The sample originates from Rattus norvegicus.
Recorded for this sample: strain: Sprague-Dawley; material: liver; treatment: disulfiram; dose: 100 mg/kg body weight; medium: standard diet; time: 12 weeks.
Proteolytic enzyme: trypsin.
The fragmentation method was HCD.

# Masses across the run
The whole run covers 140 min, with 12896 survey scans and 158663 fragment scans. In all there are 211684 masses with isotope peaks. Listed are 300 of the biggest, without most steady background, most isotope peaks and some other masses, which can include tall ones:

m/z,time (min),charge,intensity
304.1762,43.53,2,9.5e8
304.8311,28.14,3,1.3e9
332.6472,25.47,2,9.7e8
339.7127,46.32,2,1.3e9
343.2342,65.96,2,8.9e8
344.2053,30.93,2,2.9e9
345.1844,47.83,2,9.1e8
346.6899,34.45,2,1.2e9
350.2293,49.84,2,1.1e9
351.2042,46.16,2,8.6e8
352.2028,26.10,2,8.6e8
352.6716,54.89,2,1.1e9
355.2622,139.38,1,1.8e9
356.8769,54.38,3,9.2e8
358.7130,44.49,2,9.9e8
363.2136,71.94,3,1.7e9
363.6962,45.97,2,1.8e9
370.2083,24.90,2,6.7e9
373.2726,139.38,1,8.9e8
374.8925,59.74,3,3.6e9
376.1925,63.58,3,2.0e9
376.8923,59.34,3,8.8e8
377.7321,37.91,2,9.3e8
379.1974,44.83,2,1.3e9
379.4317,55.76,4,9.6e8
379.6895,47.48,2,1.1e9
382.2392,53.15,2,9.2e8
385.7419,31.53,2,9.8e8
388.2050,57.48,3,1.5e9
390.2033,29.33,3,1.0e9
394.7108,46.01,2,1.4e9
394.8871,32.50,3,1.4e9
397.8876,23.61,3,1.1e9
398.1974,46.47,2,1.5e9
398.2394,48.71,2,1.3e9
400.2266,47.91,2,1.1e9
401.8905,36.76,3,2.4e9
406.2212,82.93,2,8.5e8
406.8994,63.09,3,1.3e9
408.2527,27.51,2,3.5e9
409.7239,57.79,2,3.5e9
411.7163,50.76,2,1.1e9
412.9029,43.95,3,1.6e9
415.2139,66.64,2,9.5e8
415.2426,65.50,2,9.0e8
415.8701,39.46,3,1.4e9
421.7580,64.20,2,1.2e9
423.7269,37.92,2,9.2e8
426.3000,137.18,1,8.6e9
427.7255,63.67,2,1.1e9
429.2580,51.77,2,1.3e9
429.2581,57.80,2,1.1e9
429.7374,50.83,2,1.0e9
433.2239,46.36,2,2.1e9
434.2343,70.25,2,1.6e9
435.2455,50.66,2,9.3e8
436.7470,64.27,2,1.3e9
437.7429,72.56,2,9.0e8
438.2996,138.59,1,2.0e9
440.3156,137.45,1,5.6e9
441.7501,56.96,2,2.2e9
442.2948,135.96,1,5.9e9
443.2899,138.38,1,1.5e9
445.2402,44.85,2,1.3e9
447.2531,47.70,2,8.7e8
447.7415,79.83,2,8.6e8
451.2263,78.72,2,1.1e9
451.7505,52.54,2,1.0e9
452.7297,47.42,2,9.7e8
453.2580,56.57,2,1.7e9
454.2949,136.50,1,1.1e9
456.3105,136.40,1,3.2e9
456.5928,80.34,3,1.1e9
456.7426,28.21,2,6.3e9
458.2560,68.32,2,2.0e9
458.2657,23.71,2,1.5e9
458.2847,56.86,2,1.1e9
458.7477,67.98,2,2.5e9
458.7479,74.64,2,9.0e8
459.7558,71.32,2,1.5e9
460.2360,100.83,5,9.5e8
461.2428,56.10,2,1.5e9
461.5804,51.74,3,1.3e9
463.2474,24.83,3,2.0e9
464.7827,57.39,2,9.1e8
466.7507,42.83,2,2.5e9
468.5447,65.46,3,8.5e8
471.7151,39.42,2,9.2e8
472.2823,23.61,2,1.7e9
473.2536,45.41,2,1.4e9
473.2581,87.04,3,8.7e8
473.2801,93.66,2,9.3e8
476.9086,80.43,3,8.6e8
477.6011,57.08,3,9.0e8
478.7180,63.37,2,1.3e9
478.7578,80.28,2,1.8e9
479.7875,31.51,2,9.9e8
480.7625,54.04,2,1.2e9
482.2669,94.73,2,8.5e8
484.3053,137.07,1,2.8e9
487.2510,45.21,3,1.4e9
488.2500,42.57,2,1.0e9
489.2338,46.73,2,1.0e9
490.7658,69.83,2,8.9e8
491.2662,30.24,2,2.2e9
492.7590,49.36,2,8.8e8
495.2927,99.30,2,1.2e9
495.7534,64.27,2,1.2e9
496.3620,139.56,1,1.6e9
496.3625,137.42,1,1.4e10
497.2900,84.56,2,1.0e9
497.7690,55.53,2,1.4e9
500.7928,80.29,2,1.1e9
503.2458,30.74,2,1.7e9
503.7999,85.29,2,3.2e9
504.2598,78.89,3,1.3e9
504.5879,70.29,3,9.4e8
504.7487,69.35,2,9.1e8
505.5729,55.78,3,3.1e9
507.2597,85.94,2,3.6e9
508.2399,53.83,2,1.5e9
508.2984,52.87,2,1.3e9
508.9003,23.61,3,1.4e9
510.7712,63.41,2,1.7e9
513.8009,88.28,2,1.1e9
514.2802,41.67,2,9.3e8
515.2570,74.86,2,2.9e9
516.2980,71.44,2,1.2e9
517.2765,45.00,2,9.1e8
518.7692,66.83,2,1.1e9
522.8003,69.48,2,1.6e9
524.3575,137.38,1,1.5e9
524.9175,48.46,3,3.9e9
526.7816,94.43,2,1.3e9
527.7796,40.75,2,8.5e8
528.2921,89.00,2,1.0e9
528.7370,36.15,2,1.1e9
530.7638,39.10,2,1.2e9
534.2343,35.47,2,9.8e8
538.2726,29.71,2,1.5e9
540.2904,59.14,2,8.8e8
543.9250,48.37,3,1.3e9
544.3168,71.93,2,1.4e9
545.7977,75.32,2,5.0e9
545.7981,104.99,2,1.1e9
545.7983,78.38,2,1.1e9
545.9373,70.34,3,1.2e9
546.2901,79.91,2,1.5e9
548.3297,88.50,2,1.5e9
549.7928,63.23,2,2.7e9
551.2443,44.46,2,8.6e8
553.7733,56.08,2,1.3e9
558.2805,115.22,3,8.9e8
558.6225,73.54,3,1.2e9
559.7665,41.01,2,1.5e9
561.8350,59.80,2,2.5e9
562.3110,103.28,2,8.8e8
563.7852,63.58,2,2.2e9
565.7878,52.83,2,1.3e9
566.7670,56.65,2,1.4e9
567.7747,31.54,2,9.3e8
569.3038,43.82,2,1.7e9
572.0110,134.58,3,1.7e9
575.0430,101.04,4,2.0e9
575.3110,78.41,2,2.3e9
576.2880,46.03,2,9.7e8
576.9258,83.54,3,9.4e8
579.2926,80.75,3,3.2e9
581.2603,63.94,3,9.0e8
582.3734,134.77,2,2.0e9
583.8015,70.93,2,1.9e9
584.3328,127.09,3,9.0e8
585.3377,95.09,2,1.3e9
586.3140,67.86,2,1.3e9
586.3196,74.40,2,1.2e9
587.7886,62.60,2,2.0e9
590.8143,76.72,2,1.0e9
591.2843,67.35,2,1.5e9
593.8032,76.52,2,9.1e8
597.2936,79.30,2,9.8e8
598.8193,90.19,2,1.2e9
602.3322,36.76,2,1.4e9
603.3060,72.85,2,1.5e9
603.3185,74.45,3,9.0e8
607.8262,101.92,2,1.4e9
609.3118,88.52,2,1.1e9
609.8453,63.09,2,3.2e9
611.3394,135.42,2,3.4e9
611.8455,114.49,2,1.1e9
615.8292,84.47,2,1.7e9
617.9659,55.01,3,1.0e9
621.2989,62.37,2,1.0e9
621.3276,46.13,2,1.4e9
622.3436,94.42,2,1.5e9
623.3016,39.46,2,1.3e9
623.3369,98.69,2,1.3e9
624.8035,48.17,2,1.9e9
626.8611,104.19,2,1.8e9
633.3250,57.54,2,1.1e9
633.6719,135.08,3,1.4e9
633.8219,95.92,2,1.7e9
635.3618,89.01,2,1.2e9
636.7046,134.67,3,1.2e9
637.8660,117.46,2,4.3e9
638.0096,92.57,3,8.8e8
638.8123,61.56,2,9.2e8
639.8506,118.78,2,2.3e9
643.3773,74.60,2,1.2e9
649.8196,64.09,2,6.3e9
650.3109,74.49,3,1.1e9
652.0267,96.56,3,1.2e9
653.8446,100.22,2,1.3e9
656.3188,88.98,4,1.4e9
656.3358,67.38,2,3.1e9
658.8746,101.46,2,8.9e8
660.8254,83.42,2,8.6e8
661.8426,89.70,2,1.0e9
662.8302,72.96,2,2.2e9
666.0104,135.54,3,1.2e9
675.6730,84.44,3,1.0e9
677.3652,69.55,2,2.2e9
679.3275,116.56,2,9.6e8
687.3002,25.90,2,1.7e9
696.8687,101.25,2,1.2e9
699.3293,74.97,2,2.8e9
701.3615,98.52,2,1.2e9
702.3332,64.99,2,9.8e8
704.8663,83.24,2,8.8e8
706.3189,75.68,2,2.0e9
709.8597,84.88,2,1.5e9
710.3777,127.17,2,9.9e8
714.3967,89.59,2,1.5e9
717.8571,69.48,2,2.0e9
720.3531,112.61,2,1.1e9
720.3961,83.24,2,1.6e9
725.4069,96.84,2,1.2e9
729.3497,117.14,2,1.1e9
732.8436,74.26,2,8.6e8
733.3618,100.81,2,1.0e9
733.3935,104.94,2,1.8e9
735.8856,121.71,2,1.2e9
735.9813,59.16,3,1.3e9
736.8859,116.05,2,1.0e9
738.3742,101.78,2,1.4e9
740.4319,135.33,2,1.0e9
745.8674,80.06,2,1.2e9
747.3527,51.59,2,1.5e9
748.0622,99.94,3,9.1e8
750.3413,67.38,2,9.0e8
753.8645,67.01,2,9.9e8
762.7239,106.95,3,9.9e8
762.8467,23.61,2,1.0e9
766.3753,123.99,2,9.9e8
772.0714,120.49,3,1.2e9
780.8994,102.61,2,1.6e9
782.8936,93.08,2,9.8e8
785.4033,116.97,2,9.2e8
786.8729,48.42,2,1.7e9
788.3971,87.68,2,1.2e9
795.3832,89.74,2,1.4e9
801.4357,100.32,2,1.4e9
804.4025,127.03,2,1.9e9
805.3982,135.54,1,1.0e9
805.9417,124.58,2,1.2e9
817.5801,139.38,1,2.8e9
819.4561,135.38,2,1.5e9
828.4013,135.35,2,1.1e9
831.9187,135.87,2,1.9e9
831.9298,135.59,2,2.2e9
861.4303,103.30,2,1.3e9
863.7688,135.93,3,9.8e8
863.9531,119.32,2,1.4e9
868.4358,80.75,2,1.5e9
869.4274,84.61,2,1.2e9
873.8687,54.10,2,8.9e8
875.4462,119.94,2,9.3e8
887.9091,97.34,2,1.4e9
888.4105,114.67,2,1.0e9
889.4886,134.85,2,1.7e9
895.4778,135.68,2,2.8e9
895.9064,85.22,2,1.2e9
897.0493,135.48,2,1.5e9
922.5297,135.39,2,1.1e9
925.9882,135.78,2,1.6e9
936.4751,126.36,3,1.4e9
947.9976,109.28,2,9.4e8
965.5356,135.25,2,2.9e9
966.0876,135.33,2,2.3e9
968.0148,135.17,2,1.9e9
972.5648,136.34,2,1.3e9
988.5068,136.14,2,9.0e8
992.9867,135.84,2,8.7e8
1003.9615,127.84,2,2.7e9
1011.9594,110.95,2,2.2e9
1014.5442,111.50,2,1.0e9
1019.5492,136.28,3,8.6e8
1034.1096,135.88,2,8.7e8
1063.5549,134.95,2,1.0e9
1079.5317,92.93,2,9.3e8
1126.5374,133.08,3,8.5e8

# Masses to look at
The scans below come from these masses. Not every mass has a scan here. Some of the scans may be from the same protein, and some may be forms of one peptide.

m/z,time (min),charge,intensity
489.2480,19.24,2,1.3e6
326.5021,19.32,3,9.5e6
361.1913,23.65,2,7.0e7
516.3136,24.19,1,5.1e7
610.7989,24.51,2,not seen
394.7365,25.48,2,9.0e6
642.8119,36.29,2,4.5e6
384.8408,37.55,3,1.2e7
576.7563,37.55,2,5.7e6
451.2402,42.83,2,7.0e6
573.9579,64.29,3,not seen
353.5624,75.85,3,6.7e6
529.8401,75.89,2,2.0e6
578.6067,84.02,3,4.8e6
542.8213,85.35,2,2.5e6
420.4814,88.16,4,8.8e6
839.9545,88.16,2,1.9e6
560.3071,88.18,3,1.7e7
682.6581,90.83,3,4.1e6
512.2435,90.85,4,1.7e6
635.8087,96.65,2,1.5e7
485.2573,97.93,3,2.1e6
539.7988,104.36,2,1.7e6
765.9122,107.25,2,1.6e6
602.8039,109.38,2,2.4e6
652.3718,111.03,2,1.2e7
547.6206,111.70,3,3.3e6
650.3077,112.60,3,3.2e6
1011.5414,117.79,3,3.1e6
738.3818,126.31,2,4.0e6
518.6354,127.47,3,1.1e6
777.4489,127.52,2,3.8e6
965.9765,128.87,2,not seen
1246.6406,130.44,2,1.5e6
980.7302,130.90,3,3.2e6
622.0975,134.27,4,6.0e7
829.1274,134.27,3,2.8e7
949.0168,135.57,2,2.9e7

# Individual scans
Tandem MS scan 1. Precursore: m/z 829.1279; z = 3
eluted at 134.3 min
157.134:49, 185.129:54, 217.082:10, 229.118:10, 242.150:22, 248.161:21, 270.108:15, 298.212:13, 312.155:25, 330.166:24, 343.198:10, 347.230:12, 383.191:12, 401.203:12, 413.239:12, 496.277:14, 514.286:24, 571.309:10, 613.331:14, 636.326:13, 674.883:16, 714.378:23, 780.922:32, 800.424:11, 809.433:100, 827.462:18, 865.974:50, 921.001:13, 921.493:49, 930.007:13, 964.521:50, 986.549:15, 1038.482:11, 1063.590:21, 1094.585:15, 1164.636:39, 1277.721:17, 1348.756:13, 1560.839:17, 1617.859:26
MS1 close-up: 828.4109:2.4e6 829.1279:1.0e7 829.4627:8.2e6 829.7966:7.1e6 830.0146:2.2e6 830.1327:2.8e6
Shortlist:
* ALLDTLQLGPDALTVHLTHEVTK - 0.99
Source protein: Glucosidase II alpha subunit (Ganab, D3ZAN3)
Peaks accounted for: y15++ at 809.433, b2+ at 185.129, y16++ at 865.974, y8+ at 964.521, y17-NH3++ at 921.493, a2+ at 157.134, y10+ at 1164.636, y14++ at 780.922, y15+ at 1617.859, int LDT-H2O at 312.155, b5+ at 514.286, int LDT at 330.166, y6+ at 714.378, int LQ at 242.150, y9+ at 1063.590, y2+ at 248.161, y7+ at 827.462, y11+ at 1277.721, y14+ at 1560.839, y12++ at 674.883, y20++ at 1094.585, int GPD at 270.108, y18++ at 986.549, b5-H2O+ at 496.277, y5+ at 613.331, y17++ at 930.007, y17-H2O++ at 921.001, y12+ at 1348.756, b3+ at 298.212, int DALT at 401.203, y3+ at 347.230, b4+ at 413.239, int LGPD at 383.191, y15-H2O++ at 800.424, int DT at 217.082, int LD at 229.118, int TLQ at 343.198

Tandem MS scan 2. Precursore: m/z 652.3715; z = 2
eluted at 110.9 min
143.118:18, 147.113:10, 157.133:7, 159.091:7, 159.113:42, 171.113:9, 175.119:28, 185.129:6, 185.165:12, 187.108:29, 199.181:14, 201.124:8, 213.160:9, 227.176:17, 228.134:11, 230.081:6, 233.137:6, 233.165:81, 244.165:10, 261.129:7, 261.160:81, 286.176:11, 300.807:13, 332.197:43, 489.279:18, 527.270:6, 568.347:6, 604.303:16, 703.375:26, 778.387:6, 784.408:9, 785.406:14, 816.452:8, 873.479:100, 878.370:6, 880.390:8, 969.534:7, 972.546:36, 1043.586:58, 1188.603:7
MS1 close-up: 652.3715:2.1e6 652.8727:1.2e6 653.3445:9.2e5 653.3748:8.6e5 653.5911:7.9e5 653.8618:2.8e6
Shortlist:
* FLAVGLVDNTVR - 0.99
Source protein: Splicing factor 3B subunit 3 (Sf3b3, E9PT66)
Peaks accounted for: y8+ at 873.479, a2+ at 233.165, b2+ at 261.160, y10+ at 1043.586, b3+ at 332.197, y9+ at 972.546, y1+ at 175.119, y6+ at 703.375, y4+ at 489.279, int AV-CO at 143.118, y5+ at 604.303, int LV-CO at 185.165, int AVG at 228.134, int AV at 171.113, int LV at 213.160, int TV at 201.124, y7+ at 816.452, int LA-CO at 157.133, int LA at 185.129

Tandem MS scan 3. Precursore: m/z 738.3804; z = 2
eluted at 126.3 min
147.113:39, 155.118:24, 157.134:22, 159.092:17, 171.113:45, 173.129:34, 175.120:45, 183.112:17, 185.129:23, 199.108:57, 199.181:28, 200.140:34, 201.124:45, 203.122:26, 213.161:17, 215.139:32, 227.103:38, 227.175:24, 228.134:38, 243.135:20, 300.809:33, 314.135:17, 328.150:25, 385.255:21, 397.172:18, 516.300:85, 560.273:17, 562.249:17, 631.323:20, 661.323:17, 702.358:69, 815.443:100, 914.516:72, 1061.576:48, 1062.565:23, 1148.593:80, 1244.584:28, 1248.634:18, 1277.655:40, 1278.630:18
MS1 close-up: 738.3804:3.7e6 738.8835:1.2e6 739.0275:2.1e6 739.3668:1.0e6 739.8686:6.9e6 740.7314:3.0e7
Shortlist:
* TPESFVLADMPIR - 0.99
Source protein: Tyrosine-protein phosphatase non-receptor type 12 (Ptpn12, A6K5C4)
Peaks accounted for: y7+ at 815.443, y4+ at 516.300, y10+ at 1148.593, y8+ at 914.516, y6+ at 702.358, b2+ at 199.108, y9+ at 1061.576, y1+ at 175.120, a2+ at 171.113, y11+ at 1277.655, int PE at 227.103, b3+ at 328.150, int LA at 185.129, int LA-CO at 157.134, y3+ at 385.255, y5+ at 631.323, b4-H2O+ at 397.172, int VL at 213.161, int PESFV at 560.273, b6+ at 661.323, b5+ at 562.249, int PES at 314.135

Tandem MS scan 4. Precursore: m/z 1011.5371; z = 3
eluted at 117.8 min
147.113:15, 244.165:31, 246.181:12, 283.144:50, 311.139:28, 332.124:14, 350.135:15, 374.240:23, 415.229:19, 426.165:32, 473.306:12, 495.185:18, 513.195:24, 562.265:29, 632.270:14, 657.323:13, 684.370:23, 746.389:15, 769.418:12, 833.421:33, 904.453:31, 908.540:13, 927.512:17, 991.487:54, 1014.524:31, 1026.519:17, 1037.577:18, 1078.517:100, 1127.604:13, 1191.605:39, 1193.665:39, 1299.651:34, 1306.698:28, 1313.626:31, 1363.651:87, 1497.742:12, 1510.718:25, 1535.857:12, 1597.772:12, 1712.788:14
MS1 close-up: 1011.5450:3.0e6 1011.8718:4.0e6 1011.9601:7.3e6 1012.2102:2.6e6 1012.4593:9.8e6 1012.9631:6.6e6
Shortlist:
* RLEVADGGLDSAELATQLGVEHQAVVGAVK - 0.90
Source protein: Phenylalanine--tRNA ligase alpha subunit (Farsa, Q505J8)
Peaks accounted for: y12+ at 1193.665, b13+ at 1313.626, b6+ at 684.370, y4+ at 374.240, y10+ at 1037.577, b10+ at 1026.519, y1+ at 147.113, b13++ at 657.323, y9+ at 908.540, y5+ at 473.306, y15+ at 1535.857, b15+ at 1497.742, y2+ at 246.181
Probable co-eluting peptide: YFDSFGDLSSASAIM[Oxidation]GNPK (2+, m/z 1011.96): y2+ at 244.165, b2+ at 311.139, y4+ at 415.229, b3+ at 426.165, b4+ at 513.195, y5+ at 562.265, y7+ at 746.389, y8+ at 833.421, y9+ at 904.453, y10+ at 991.487, y11+ at 1078.517, y12+ at 1191.605, y14+ at 1363.651, y15+ at 1510.718, y17+ at 1712.788

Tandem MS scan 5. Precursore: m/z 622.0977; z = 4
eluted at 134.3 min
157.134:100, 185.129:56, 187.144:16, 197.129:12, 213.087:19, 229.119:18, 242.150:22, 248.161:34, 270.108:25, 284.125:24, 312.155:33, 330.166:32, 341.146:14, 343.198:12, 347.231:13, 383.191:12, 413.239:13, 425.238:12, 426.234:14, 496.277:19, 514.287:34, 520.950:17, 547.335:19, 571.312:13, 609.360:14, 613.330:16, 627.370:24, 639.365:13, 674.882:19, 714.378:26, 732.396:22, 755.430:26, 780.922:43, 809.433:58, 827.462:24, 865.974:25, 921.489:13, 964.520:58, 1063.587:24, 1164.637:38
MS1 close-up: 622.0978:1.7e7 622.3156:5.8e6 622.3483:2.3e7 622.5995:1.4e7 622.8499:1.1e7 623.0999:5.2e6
The same neutral mass as scan 1, at another charge and at about the same time. Recurring here: that scan's y7+, y8+, y9+, y10+, y12++, y14++, y15++ and y16++.
Shortlist:
* ALLDTLQLGPDALTVHLTHEVTK - 0.99
Source protein: Glucosidase II alpha subunit (Ganab, D3ZAN3)
Peaks accounted for: a2+ at 157.134, y8+ at 964.520, y15++ at 809.433, b2+ at 185.129, y14++ at 780.922, y10+ at 1164.637, y2+ at 248.161, b5+ at 514.287, int LDT-H2O at 312.155, int LDT at 330.166, b7+ at 755.430, y6+ at 714.378, int GPD at 270.108, y16++ at 865.974, int PDA at 284.125, y7+ at 827.462, y9+ at 1063.587, b6+ at 627.370, y13++ at 732.396, int LQ at 242.150, b5-H2O+ at 496.277, y12++ at 674.882, int PD at 213.087, int LD at 229.119, y14+++ at 520.950, y5+ at 613.330, b6-H2O+ at 609.360, int GPDA at 341.146, y17-NH3++ at 921.489, y11++ at 639.365, y3+ at 347.231, b4+ at 413.239, int TLQ at 343.198, int LGPD at 383.191

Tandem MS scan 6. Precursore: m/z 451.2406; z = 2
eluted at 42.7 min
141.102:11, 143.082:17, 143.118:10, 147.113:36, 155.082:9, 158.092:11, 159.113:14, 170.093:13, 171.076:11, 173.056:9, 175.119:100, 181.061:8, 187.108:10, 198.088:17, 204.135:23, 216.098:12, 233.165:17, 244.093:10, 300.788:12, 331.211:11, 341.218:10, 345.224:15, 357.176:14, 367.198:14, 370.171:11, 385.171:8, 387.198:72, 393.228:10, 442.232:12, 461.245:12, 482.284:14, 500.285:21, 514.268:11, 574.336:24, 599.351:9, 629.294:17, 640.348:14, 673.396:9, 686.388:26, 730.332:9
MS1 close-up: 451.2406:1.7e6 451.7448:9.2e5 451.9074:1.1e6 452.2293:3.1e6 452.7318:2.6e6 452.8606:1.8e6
Shortlist:
* QSSVIPDR - 0.99
Source protein: Pyridoxine-5'-phosphate oxidase (Pnpo, O88794)
Peaks accounted for: y1+ at 175.119, y3+ at 387.198, y6+ at 686.388, y4+ at 500.285, b2-H2O+ at 198.088, int SV-CO at 159.113, b2+ at 216.098, precursor-H2O++ at 442.232, y3-NH3+ at 370.171, y1-NH3+ at 158.092, int SV at 187.108, y5+ at 599.351, b4-NH3+ at 385.171

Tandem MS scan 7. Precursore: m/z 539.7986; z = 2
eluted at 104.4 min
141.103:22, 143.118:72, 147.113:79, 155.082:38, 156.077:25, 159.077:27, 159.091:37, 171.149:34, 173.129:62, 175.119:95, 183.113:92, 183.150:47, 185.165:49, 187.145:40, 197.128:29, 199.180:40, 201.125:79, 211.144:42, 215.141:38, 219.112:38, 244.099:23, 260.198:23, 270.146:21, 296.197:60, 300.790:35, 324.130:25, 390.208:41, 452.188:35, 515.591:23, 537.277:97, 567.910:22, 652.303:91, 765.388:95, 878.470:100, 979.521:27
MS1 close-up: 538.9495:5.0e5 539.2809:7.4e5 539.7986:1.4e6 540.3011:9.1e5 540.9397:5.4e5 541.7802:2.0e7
Shortlist:
* VTLLDFGASR - 0.99
Source protein: Atypical kinase COQ8B, mitochondrial (Coq8b, Q6AY19)
Peaks accounted for: y8+ at 878.470, y5+ at 537.277, y7+ at 765.388, y1+ at 175.119, b2-H2O+ at 183.113, y6+ at 652.303, b2+ at 201.125, a2+ at 173.129, b3-H2O+ at 296.197, y4+ at 390.208, y9+ at 979.521, int AS at 159.077

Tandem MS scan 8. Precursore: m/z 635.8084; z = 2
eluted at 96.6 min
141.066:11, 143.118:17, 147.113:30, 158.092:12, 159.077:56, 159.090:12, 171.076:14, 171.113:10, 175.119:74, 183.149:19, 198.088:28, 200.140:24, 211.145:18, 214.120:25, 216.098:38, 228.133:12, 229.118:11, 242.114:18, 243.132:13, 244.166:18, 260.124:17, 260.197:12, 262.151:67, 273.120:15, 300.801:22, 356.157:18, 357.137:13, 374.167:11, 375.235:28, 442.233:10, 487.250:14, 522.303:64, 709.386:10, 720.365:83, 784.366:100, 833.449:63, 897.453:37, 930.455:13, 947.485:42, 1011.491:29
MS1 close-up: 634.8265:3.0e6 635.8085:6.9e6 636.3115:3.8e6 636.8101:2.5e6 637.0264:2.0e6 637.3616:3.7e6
Shortlist:
* TGTNLM[Oxidation]DFLSR - 0.99
Source protein: Apolipoprotein A-II (Apoa2, P04638)
Peaks accounted for: y6+ at 784.366, y6-CH4SO+ at 720.365, y1+ at 175.119, y2+ at 262.151, y4+ at 522.303, y7-CH4SO+ at 833.449, b2+ at 159.077, int TN at 216.098, y7+ at 897.453, y8+ at 1011.491, int TN-H2O at 198.088, y3+ at 375.235, int NL-CO at 200.140, b4-H2O+ at 356.157, b3-H2O+ at 242.114, b3+ at 260.124, int GTN at 273.120, b5+ at 487.250, b4-NH3+ at 357.137, y1-NH3+ at 158.092, int NL at 228.133, b4+ at 374.167, b2-H2O+ at 141.066

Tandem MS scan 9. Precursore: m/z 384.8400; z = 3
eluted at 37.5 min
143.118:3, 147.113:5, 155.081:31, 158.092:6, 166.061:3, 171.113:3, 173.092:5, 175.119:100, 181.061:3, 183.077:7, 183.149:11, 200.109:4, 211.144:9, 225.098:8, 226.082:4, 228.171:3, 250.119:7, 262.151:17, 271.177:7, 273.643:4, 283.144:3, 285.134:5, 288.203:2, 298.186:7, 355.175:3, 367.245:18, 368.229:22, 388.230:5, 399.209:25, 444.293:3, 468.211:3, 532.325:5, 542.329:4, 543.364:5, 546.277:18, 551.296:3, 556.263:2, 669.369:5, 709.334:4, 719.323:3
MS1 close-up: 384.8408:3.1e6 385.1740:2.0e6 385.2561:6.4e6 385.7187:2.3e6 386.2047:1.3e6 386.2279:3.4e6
Shortlist:
* EAENYFHSR - 0.99
Source protein: Pyridoxine-5'-phosphate oxidase (Pnpo, O88794)
Peaks accounted for: y1+ at 175.119, y3+ at 399.209, y4+ at 546.277, y2+ at 262.151, int HS at 225.098, b2-H2O+ at 183.077, y1-NH3+ at 158.092, a2+ at 173.092, int FH at 285.134, y5+ at 709.334, y3++ at 200.109, y4++ at 273.643, y5++ at 355.175

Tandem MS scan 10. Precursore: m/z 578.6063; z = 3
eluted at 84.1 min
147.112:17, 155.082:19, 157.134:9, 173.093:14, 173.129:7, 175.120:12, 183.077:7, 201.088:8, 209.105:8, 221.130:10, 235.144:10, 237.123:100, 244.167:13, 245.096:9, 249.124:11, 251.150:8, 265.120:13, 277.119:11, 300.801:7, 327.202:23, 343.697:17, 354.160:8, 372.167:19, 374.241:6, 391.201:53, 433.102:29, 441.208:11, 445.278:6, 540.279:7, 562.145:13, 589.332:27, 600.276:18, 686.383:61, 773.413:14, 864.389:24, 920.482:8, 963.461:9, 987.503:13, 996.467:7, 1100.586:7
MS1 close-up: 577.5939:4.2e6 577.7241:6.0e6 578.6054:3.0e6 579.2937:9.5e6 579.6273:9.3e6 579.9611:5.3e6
Shortlist:
* EAFEEAHLTSLDPM[Oxidation]K - 0.90
Source protein: Pyridoxine-5'-phosphate oxidase (Pnpo, O88794)
Peaks accounted for: y3+ at 391.201, y3-CH4SO+ at 327.202, y1+ at 147.112, a2+ at 173.093, y2-NH3+ at 277.119, b2+ at 201.088, y8+ at 920.482, b2-H2O+ at 183.077
Probable co-eluting peptide: TYFSHIDVSPGSAQVK (3+, m/z 579.29): b2+ at 265.120, y3+ at 374.241, y4+ at 445.278, y6+ at 589.332, y7+ at 686.383, y8+ at 773.413, b7+ at 864.389, b8+ at 963.461

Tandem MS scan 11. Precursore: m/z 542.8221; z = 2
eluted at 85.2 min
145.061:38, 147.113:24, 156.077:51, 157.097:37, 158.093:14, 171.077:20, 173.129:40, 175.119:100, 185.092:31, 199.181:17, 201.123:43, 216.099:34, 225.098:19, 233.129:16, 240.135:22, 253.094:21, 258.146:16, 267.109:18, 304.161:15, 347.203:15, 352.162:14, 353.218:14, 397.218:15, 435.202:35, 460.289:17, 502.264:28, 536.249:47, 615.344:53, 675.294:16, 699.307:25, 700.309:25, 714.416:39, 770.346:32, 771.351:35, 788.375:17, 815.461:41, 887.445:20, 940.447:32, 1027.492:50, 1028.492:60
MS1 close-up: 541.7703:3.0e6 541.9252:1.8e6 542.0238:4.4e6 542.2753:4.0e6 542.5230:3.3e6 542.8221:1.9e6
Shortlist:
* VGLTVITPER - 0.99
Source protein: Arf-GAP with dual PH domain-containing protein 2 (Adap2, Q9JK15)
Peaks accounted for: y1+ at 175.119, y5+ at 615.344, y7+ at 815.461, y6+ at 714.416, b2+ at 157.097, y4+ at 502.264, y2+ at 304.161, y1-NH3+ at 158.093, b4-H2O+ at 353.218
Probable co-eluting peptide: ISGASEKDIVHSGLAYTMER (4+, m/z 541.77): b2+ at 201.123, b3+ at 258.146, y3+ at 435.202, y4+ at 536.249, y5+ at 699.307, y6+ at 770.346, b8+ at 788.375, y9+ at 1027.492

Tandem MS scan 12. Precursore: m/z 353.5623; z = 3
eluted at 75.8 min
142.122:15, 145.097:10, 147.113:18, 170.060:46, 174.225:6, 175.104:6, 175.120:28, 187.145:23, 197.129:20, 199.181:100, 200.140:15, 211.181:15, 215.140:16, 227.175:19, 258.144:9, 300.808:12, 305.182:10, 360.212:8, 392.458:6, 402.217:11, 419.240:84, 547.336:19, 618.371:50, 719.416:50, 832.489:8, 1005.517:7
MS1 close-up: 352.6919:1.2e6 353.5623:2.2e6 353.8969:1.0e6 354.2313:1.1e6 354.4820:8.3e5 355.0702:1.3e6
Shortlist:
* IILTAKPFR - 0.99
Source protein: Glucosidase II alpha subunit (Ganab, D3ZAN3)
Peaks accounted for: a2+ at 199.181, y3+ at 419.240, y6+ at 719.416, y5+ at 618.371, y1+ at 175.120, int LT-CO at 187.145, int LT-H2O at 197.129, y4+ at 547.336, b2+ at 227.175, int LT at 215.140, int AK at 200.140, y3-NH3+ at 402.217, y6++ at 360.212, y7+ at 832.489

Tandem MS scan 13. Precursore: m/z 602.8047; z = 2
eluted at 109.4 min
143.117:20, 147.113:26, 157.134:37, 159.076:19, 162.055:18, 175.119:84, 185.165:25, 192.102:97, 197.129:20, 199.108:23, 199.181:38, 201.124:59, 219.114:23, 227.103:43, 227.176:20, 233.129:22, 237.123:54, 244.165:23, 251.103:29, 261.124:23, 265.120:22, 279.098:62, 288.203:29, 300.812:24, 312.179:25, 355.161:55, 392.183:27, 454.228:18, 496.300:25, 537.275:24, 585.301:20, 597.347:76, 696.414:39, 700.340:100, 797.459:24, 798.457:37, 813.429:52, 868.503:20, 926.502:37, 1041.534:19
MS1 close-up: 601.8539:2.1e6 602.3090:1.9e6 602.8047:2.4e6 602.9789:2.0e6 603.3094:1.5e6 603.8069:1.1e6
Shortlist:
* YDLLYQFSR - 0.99
Source protein: Complement component C6 (C6, Q811M5)
Peaks accounted for: y5+ at 700.340, y1+ at 175.119, b2+ at 279.098, y6+ at 813.429, y7+ at 926.502, a2+ at 251.103, b3+ at 392.183, y4+ at 537.275, y8+ at 1041.534

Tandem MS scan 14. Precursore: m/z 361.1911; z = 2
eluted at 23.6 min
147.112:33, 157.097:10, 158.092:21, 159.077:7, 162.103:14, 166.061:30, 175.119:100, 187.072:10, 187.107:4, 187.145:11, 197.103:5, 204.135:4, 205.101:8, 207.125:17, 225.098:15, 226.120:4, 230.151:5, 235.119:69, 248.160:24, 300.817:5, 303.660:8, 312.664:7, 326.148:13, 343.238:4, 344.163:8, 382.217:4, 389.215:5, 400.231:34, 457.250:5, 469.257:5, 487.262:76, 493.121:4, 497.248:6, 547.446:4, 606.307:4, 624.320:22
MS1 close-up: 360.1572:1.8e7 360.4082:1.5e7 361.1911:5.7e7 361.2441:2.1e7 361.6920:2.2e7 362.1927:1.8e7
Shortlist: unassigned

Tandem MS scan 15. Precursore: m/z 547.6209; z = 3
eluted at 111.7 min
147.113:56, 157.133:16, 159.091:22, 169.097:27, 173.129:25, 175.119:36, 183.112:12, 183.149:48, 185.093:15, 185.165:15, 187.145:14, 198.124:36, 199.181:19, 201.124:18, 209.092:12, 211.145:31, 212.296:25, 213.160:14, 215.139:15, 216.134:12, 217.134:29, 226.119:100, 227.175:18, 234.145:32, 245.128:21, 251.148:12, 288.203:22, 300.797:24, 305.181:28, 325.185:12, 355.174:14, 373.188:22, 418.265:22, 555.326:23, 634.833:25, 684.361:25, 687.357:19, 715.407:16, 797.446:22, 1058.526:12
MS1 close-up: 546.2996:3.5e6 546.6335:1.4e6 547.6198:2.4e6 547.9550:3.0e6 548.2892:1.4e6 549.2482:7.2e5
Shortlist:
* FPQPLNM[Oxidation]LEHLASK - 0.99
Source protein: Glucosidase II alpha subunit (Ganab, D3ZAN3)
Peaks accounted for: y1+ at 147.113, y2+ at 234.145, a2+ at 217.134, y3+ at 305.181, y6+ at 684.361, y11++ at 634.833, y5+ at 555.326, y7+ at 797.446, b3+ at 373.188, y4+ at 418.265, b2+ at 245.128, y4-NH3++ at 201.124, b3-H2O+ at 355.174, y2-H2O+ at 216.134, y9+ at 1058.526, int PLN at 325.185

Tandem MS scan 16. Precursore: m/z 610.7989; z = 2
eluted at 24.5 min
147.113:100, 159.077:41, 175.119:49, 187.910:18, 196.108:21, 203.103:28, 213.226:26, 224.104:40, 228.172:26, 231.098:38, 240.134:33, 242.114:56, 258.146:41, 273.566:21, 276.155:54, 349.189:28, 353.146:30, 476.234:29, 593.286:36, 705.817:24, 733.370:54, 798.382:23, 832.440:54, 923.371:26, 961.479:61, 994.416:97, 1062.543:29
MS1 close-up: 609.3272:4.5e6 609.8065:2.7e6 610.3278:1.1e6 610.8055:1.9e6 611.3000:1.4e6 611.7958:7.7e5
Shortlist:
* GTTEVEKAEEK - 0.90
Source protein: Chromodomain-helicase-DNA-binding protein 4 (Chd4, E9PU01)
Peaks accounted for: y1+ at 147.113, y8+ at 961.479, b3-H2O+ at 242.114, y6+ at 733.370, y7+ at 832.440, y2+ at 276.155, b2+ at 159.077, y2-H2O+ at 258.146, int TE at 231.098, y4+ at 476.234, int TT at 203.103

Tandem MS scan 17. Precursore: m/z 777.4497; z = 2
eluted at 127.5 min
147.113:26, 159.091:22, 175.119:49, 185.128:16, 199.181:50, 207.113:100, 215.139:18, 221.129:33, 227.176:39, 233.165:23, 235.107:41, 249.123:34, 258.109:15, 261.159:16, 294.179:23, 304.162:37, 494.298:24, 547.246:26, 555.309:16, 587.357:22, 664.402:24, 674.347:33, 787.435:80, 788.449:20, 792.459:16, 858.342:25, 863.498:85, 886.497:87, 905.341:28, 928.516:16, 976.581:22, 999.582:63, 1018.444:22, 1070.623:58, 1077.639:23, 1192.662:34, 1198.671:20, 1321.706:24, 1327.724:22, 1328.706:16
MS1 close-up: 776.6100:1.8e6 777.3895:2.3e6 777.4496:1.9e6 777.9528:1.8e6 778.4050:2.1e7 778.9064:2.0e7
Shortlist:
* LLEQALVIEEQLR - 0.99
Source protein: Chromodomain-helicase-DNA-binding protein 4 (Chd4, E9PU01)
Peaks accounted for: y7+ at 886.497, y6+ at 787.435, y8+ at 999.582, y9+ at 1070.623, a2+ at 199.181, y1+ at 175.119, b2+ at 227.176, y5+ at 674.347, y11+ at 1327.724, y10+ at 1198.671, b5+ at 555.309
Probable co-eluting peptide: SFEDTIAQGITFVK (2+, m/z 778.40): y1+ at 147.113, b2+ at 235.107, y4+ at 494.298, y6+ at 664.402, y7+ at 792.459, y8+ at 863.498, y9+ at 976.581, y11+ at 1192.662, y12+ at 1321.706

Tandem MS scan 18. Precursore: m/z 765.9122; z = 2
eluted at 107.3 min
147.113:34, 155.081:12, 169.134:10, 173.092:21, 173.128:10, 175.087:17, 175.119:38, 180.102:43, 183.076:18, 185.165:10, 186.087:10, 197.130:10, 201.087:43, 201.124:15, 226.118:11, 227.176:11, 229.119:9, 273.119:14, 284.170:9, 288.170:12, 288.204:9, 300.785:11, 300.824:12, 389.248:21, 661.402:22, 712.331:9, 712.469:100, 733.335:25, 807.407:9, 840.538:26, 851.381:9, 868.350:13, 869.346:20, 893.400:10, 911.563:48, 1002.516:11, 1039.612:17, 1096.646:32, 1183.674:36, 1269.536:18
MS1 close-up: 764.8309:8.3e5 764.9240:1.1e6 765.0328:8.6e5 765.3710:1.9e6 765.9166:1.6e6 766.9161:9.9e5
Shortlist:
* EAFSGQAQPLLTLR - 0.90
Source protein: TBC1 domain family member 5 (Tbc1d5, A0A0G2K712)
Peaks accounted for: y6+ at 712.469, y8+ at 911.563, b2+ at 201.087, y1+ at 175.119, y11+ at 1183.674, y10+ at 1096.646, y7+ at 840.538, a2+ at 173.092, y3+ at 389.248, b2-H2O+ at 183.076, y9+ at 1039.612, int SGQ at 273.119, int LL at 227.176, int QP at 226.118, int GQ at 186.087, y2+ at 288.204

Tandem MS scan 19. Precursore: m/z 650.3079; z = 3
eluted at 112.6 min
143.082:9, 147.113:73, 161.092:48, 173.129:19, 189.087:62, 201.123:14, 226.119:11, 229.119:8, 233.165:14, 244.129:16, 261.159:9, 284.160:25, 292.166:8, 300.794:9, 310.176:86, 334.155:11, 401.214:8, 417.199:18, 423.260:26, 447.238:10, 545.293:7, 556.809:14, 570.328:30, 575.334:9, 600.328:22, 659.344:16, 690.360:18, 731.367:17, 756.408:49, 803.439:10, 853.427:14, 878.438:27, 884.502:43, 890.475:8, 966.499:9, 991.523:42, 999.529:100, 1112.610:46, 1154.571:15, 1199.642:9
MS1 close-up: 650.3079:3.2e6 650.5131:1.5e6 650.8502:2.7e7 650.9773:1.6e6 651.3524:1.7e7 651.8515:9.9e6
Shortlist:
* IFDDFGTHYFTSGSLGGK - 0.20
* HHGQLC[Carbamidomethyl]SGNC[Carbamidomethyl]YLVLYK - 0.20
More than one sequence is compatible with the scan.
Source protein: Complement component C6 (C6, Q811M5), if the peptide is right
Peaks accounted for (best match): y1+ at 147.113, y3-NH3+ at 244.129, a2+ at 233.165, y9+ at 853.427, b2+ at 261.159

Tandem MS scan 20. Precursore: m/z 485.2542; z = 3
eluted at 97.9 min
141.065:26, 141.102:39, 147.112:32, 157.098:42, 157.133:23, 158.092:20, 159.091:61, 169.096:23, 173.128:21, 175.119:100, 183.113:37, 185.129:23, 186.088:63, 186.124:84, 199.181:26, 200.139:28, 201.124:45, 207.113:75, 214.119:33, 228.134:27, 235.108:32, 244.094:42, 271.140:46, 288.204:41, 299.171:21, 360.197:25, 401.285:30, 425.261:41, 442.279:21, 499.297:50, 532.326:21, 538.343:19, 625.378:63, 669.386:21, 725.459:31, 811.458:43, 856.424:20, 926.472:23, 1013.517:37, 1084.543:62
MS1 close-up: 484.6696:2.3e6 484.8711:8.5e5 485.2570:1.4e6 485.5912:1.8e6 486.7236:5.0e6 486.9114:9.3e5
Shortlist:
* GVNVASDWSIHLR - 0.99
Source protein: Glucosidase II alpha subunit (Ganab, D3ZAN3)
Peaks accounted for: y1+ at 175.119, y5+ at 625.378, y9+ at 1084.543, W immonium at 159.091, b3+ at 271.140, y6+ at 811.458, b2+ at 157.098, y2+ at 288.204, y3+ at 425.261, y8+ at 1013.517, y1-NH3+ at 158.092, y4+ at 538.343

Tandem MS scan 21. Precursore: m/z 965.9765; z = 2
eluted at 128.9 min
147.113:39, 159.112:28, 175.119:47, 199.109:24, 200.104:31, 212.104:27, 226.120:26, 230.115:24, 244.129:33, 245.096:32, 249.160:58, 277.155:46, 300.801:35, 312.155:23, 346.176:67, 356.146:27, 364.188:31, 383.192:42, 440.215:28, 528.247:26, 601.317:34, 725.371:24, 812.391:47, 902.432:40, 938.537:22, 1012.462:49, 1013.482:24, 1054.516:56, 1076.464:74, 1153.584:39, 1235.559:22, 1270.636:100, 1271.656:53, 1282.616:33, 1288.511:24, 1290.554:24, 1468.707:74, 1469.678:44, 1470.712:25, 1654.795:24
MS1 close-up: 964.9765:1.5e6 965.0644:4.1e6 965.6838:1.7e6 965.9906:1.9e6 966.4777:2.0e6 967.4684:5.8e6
Shortlist:
* LYSVGEEVEISC[Carbamidomethyl]LTGFK - 0.99
Source protein: Complement component C6 (C6, Q811M5)
Peaks accounted for: y13+ at 1468.707, b3-H2O+ at 346.176, a2+ at 249.160, y9+ at 1054.516, y7+ at 812.391, b2+ at 277.155, y10+ at 1153.584, y1+ at 147.113, y11+ at 1282.616, int SVG at 244.129, b3+ at 364.188, int SVG-H2O at 226.120, y15+ at 1654.795, y6+ at 725.371

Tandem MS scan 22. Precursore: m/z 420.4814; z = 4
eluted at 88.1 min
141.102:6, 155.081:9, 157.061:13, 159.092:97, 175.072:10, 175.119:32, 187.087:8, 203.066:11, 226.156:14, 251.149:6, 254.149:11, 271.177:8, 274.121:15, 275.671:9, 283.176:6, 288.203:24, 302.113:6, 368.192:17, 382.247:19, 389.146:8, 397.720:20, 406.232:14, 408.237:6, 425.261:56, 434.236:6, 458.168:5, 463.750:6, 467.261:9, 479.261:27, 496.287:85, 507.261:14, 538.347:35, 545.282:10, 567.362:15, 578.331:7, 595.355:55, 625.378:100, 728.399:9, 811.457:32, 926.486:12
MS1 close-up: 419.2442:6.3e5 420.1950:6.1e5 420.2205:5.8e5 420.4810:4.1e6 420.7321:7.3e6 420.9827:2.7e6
Compared with scan 20, the neutral mass is about 225.16 Da heavier. The peaks in common include scan 20's y1+, y2+, y3+, y4+, y5+ and y6+. Shifted by that mass: that scan's b2+ to 382.247 (b4+ here), b3+ to 496.287 (b5+ here).
Shortlist:
* KPGVNVASDWSIHLR - 0.99
Source protein: Glucosidase II alpha subunit (Ganab, D3ZAN3)
Peaks accounted for: y5+ at 625.378, W immonium at 159.092, b5+ at 496.287, y3+ at 425.261, b6+ at 595.355, y4+ at 538.347, y1+ at 175.119, y6+ at 811.457, b5-NH3+ at 479.261, y2+ at 288.203, y6-NH3++ at 397.720, b4+ at 382.247, int PGVN at 368.192, a6+ at 567.362, y6++ at 406.232, y8++ at 507.261, b2+ at 226.156, y7+ at 926.486, int PGV at 254.149, int SD at 203.066, int SD-CO at 175.072, int PGVNV at 467.261, int PG at 155.081, int SDW at 389.146, y2-NH3+ at 271.177, b6-NH3+ at 578.331, y7++ at 463.750, y3-NH3+ at 408.237, int DW at 302.113, int IH at 251.149, b3+ at 283.176

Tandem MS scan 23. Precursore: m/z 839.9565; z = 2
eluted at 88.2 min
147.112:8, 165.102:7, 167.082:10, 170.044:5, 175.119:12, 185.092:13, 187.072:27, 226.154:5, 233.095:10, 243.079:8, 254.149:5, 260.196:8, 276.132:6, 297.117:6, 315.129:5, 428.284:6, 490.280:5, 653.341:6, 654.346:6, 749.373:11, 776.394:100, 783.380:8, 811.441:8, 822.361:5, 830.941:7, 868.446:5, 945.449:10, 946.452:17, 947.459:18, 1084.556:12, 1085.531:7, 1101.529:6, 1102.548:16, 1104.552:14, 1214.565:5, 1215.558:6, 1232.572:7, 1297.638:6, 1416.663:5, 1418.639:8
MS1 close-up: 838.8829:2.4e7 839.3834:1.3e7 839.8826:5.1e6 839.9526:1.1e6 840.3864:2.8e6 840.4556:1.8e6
The same neutral mass as scan 22, at another charge and at about the same time. Shared peaks include scan 22's b2+, y1+ and y6+.
Shortlist:
* KPGVNVASDWSIHLR - 0.90
Source protein: Glucosidase II alpha subunit (Ganab, D3ZAN3)
Peaks accounted for: y9+ at 1084.556, y1+ at 175.119, y6+ at 811.441, precursor-H2O++ at 830.941, y11+ at 1297.638, b9+ at 868.446, b2+ at 226.154

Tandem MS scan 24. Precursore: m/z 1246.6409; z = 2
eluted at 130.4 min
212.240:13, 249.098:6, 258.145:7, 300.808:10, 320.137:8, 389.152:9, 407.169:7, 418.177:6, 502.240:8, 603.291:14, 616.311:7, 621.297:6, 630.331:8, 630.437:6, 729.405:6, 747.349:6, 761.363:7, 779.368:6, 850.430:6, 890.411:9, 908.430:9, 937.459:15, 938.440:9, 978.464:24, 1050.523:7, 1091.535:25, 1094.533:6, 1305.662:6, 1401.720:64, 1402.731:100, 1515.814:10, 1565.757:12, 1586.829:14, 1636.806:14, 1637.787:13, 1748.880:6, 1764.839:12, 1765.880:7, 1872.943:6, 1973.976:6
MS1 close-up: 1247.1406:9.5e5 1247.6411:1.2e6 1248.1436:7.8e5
Shortlist:
* [Gln->pyro-Glu]-QHASLTGTQALPPLFSLGYHQSR - 0.90
Source protein: Glucosidase II alpha subunit (Ganab, D3ZAN3)
Peaks accounted for: y12+ isotope at 1402.731, y12+ at 1401.720, b11+ at 1091.535, b10+ at 978.464, b6-H2O+ at 603.291, b4-H2O+ at 389.152, b9-NH3+ at 890.411, b5-H2O+ at 502.240, b3+ at 320.137, int SLG at 258.145, b8-H2O+ at 761.363, b4+ at 407.169, b8+ at 779.368, y6+ at 747.349, b2+ at 249.098, y9+ at 1094.533, b6+ at 621.297

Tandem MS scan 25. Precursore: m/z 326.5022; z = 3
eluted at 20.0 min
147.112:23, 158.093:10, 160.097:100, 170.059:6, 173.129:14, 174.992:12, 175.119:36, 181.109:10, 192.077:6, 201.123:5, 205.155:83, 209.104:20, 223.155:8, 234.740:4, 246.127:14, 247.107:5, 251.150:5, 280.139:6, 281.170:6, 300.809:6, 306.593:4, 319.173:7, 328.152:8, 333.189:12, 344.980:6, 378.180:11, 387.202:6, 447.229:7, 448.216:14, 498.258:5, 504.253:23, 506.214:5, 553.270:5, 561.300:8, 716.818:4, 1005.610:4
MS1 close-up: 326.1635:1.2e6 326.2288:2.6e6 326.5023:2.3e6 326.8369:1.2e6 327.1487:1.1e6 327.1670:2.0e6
Shortlist:
* AHAHLDTGR - 0.99
Source protein: Glucosidase II alpha subunit (Ganab, D3ZAN3)
Peaks accounted for: y1+ at 175.119, b2+ at 209.104, y4+ at 448.216, y3+ at 333.189, a2+ at 181.109, y1-NH3+ at 158.093, y5+ at 561.300, b3+ at 280.139

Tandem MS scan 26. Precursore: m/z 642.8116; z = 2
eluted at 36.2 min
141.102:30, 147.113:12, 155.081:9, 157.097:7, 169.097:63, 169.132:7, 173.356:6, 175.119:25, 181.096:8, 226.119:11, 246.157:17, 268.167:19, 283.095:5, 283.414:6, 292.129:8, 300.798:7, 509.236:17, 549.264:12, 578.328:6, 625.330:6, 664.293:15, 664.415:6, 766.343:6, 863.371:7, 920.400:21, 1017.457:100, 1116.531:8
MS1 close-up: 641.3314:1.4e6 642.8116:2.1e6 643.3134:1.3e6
Shortlist:
* APVPGAQN[Deamidated]SSEAR - 0.98
Source protein: Stomatin-like protein 2, mitochondrial (Stoml2, Q4FZT0)
Peaks accounted for: y10+ at 1017.457, b2+ at 169.097, a2+ at 141.102, y1+ at 175.119, y9+ at 920.400, b3+ at 268.167, y2+ at 246.157, y10++ at 509.236, y6+ at 664.293, y5+ at 549.264, int PGA at 226.119, int PG at 155.081, y11+ at 1116.531

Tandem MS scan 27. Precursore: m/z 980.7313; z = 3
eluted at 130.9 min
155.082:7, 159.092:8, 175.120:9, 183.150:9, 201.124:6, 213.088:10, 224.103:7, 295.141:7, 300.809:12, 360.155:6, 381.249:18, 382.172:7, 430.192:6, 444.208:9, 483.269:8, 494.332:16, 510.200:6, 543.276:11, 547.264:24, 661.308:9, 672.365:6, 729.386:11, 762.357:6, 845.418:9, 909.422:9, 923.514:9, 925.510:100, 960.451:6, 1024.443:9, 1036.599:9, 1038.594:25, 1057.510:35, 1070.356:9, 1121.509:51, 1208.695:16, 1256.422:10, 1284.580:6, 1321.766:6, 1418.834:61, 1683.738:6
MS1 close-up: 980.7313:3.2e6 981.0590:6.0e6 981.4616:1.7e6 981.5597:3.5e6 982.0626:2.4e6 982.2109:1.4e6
Shortlist:
* DGSDYEGWC[Carbamidomethyl]WPGSASYPDFTNPQM[Oxidation]R via the M+1 peak - 0.80
* DGSDYEGWC[Carbamidomethyl]WPGSASYPDFTNP[Oxidation]QMR via the M+1 peak - 0.05
Too few site-determining ions to place the modification firmly.
Source protein: Glucosidase II alpha subunit (Ganab, D3ZAN3)
Peaks accounted for (best match): y9+ at 1121.509, y9-CH4SO+ at 1057.510, y4+ at 547.264, b10+ at 1256.422, y5+ at 661.308, y7+ at 909.422, y1+ at 175.120, b9+ at 1070.356, y8+ at 1024.443, W immonium at 159.092, y4-CH4SO+ at 483.269, y6+ at 762.357, y8-CH4SO+ at 960.451, y10+ at 1284.580, y15+ at 1683.738, int PDF at 360.155

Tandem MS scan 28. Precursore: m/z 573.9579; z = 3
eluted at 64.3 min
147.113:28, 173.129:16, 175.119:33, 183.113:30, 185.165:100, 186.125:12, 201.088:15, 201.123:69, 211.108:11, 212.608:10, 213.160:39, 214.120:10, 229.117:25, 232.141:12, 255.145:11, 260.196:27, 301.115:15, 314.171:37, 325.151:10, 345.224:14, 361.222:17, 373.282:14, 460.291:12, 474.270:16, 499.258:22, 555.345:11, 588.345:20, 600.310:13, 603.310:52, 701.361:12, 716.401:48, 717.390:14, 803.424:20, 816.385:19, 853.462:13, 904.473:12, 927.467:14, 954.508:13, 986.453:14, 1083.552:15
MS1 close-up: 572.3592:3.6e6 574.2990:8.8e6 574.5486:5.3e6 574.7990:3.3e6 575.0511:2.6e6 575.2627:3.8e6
Shortlist:
* RDVQTTDTSIEELGR - 0.99
Source protein: Stomatin-like protein 2, mitochondrial (Stoml2, Q4FZT0)
Peaks accounted for: y5+ at 603.310, y6+ at 716.401, y1+ at 175.119, b4+ at 499.258, y7+ at 803.424, b7+ at 816.385, y4+ at 474.270, b9-H2O+ at 986.453, y3+ at 345.224, b5+ at 600.310, b6+ at 701.361, y8+ at 904.473, y2+ at 232.141

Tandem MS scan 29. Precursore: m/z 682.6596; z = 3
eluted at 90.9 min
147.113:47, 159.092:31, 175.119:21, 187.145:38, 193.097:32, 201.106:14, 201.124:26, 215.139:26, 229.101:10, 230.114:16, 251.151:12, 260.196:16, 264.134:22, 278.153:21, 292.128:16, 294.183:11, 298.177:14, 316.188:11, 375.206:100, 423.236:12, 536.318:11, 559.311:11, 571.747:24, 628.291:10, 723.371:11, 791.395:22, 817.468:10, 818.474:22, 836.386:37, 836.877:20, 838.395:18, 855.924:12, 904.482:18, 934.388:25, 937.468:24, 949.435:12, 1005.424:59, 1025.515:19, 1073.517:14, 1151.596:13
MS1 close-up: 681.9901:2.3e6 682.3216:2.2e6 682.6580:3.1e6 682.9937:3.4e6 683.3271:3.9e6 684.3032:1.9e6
Shortlist:
* GDREAFEEAHLTSLDPMK - 0.90
Source protein: Pyridoxine-5'-phosphate oxidase (Pnpo, O88794)
Peaks accounted for: y3+ at 375.206, b9+ at 1005.424, y1+ at 147.113, b15++ at 836.386, int SL at 201.124, b8+ at 934.388, b10++ at 571.747, y16++ at 937.468, y7+ at 791.395, y2+ at 278.153, y8+ at 904.482, int PM-CO at 201.106, int AHLT at 423.236, int HL at 251.151, int PM at 229.101, b11++ at 628.291
Probable co-eluting peptide: TLTIVDTGIGM[Oxidation]TK (2+, m/z 683.37): b2+ at 215.139, b3+ at 316.188, y7+ at 723.371, y8+ at 838.395, y11+ at 1151.596

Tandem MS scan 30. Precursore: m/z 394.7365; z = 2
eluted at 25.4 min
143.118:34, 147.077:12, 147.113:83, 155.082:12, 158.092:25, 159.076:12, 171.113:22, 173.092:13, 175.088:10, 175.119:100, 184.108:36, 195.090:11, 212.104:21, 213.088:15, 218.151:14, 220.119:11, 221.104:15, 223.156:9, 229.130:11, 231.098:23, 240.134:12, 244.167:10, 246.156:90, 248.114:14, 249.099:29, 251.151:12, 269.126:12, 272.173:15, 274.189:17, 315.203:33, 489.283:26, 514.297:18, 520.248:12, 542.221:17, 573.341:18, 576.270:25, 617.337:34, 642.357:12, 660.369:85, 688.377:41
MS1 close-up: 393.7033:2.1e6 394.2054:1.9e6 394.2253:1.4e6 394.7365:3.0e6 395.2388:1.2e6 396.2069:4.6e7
Shortlist:
* KPFTPAK - 0.55
* KSGIEVR - 0.25
More than one sequence is compatible with the scan.
Source protein: Phenylalanine--tRNA ligase alpha subunit (Farsa, Q505J8), if the peptide is right
Peaks accounted for (best match): y6+ at 660.369, y1+ at 147.113, y3+ at 315.203, y2+ at 218.151, b6+ at 642.357, b4-NH3++ at 229.130

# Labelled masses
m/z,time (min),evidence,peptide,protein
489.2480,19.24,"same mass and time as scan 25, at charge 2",AHAHLDTGR,Ganab
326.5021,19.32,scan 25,AHAHLDTGR,Ganab
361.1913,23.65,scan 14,unlabelled,-
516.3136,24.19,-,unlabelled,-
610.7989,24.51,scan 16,GTTEVEKAEEK,Chd4
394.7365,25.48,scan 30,KPFTPAK (uncertain),"Farsa, if the peptide is right"
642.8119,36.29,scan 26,APVPGAQN[Deamidated]SSEAR,Stoml2
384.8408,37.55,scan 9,EAENYFHSR,Pnpo
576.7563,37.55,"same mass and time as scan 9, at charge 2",EAENYFHSR,Pnpo
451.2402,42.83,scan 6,QSSVIPDR,Pnpo
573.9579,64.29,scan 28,RDVQTTDTSIEELGR,Stoml2
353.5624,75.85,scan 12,IILTAKPFR,Ganab
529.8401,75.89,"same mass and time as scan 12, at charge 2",IILTAKPFR,Ganab
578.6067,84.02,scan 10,EAFEEAHLTSLDPM[Oxidation]K,Pnpo
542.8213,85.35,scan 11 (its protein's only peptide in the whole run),VGLTVITPER,Adap2 (rests on one peptide)
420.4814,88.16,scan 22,KPGVNVASDWSIHLR,Ganab
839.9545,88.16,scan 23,KPGVNVASDWSIHLR,Ganab
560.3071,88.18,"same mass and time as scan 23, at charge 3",KPGVNVASDWSIHLR,Ganab
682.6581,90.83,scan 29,GDREAFEEAHLTSLDPMK,Pnpo
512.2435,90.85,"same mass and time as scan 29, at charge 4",GDREAFEEAHLTSLDPMK,Pnpo
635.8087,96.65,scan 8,TGTNLM[Oxidation]DFLSR,Apoa2
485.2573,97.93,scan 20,GVNVASDWSIHLR,Ganab
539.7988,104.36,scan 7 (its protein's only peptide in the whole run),VTLLDFGASR,Coq8b (rests on one peptide)
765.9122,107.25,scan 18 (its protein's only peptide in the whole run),EAFSGQAQPLLTLR,Tbc1d5 (rests on one peptide)
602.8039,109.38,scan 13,YDLLYQFSR,C6
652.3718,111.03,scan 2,FLAVGLVDNTVR,Sf3b3
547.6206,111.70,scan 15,FPQPLNM[Oxidation]LEHLASK,Ganab
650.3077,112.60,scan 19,IFDDFGTHYFTSGSLGGK (only a guess),"C6, if the peptide is right"
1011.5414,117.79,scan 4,RLEVADGGLDSAELATQLGVEHQAVVGAVK,Farsa
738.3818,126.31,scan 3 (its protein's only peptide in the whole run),TPESFVLADMPIR,Ptpn12 (rests on one peptide)
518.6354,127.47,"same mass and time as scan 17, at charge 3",LLEQALVIEEQLR,Chd4
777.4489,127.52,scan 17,LLEQALVIEEQLR,Chd4
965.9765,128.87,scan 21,LYSVGEEVEISC[Carbamidomethyl]LTGFK,C6
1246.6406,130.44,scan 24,[Gln->pyro-Glu]-QHASLTGTQALPPLFSLGYHQSR,Ganab
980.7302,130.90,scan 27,DGSDYEGWC[Carbamidomethyl]WPGSASYPDFTNPQM[Oxidation]R via the M+1 peak (site uncertain),Ganab
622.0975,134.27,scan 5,ALLDTLQLGPDALTVHLTHEVTK,Ganab
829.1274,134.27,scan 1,ALLDTLQLGPDALTVHLTHEVTK,Ganab
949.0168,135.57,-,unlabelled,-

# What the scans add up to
- Scans 1, 5, 12, 15, 20, 22, 23, 24, 25 and 27: 8 peptides of Glucosidase II alpha subunit (Ganab, D3ZAN3). These scans cover residues 62-84, 149-157, 400-422, 468-481, 516-540, 697-705 and 952-966 of its 966 residues.
- Scans 6, 9, 10 and 29: 4 peptides of Pyridoxine-5'-phosphate oxidase (Pnpo, O88794). These scans cover residues 43-60, 153-161 and 174-181 of its 261 residues.
- Scans 13 and 21: 2 peptides of Complement component C6 (C6, Q811M5). These scans cover residues 375-383 and 661-677 of its 934 residues. Scan 19 may belong here too.
- Scans 16 and 17: 2 peptides of Chromodomain-helicase-DNA-binding protein 4 (Chd4, E9PU01). These scans cover residues 1653-1663 and 1804-1816 of its 1928 residues.
- Scans 26 and 28: 2 peptides of Stomatin-like protein 2, mitochondrial (Stoml2, Q4FZT0). These scans cover residues 322-349 of its 353 residues.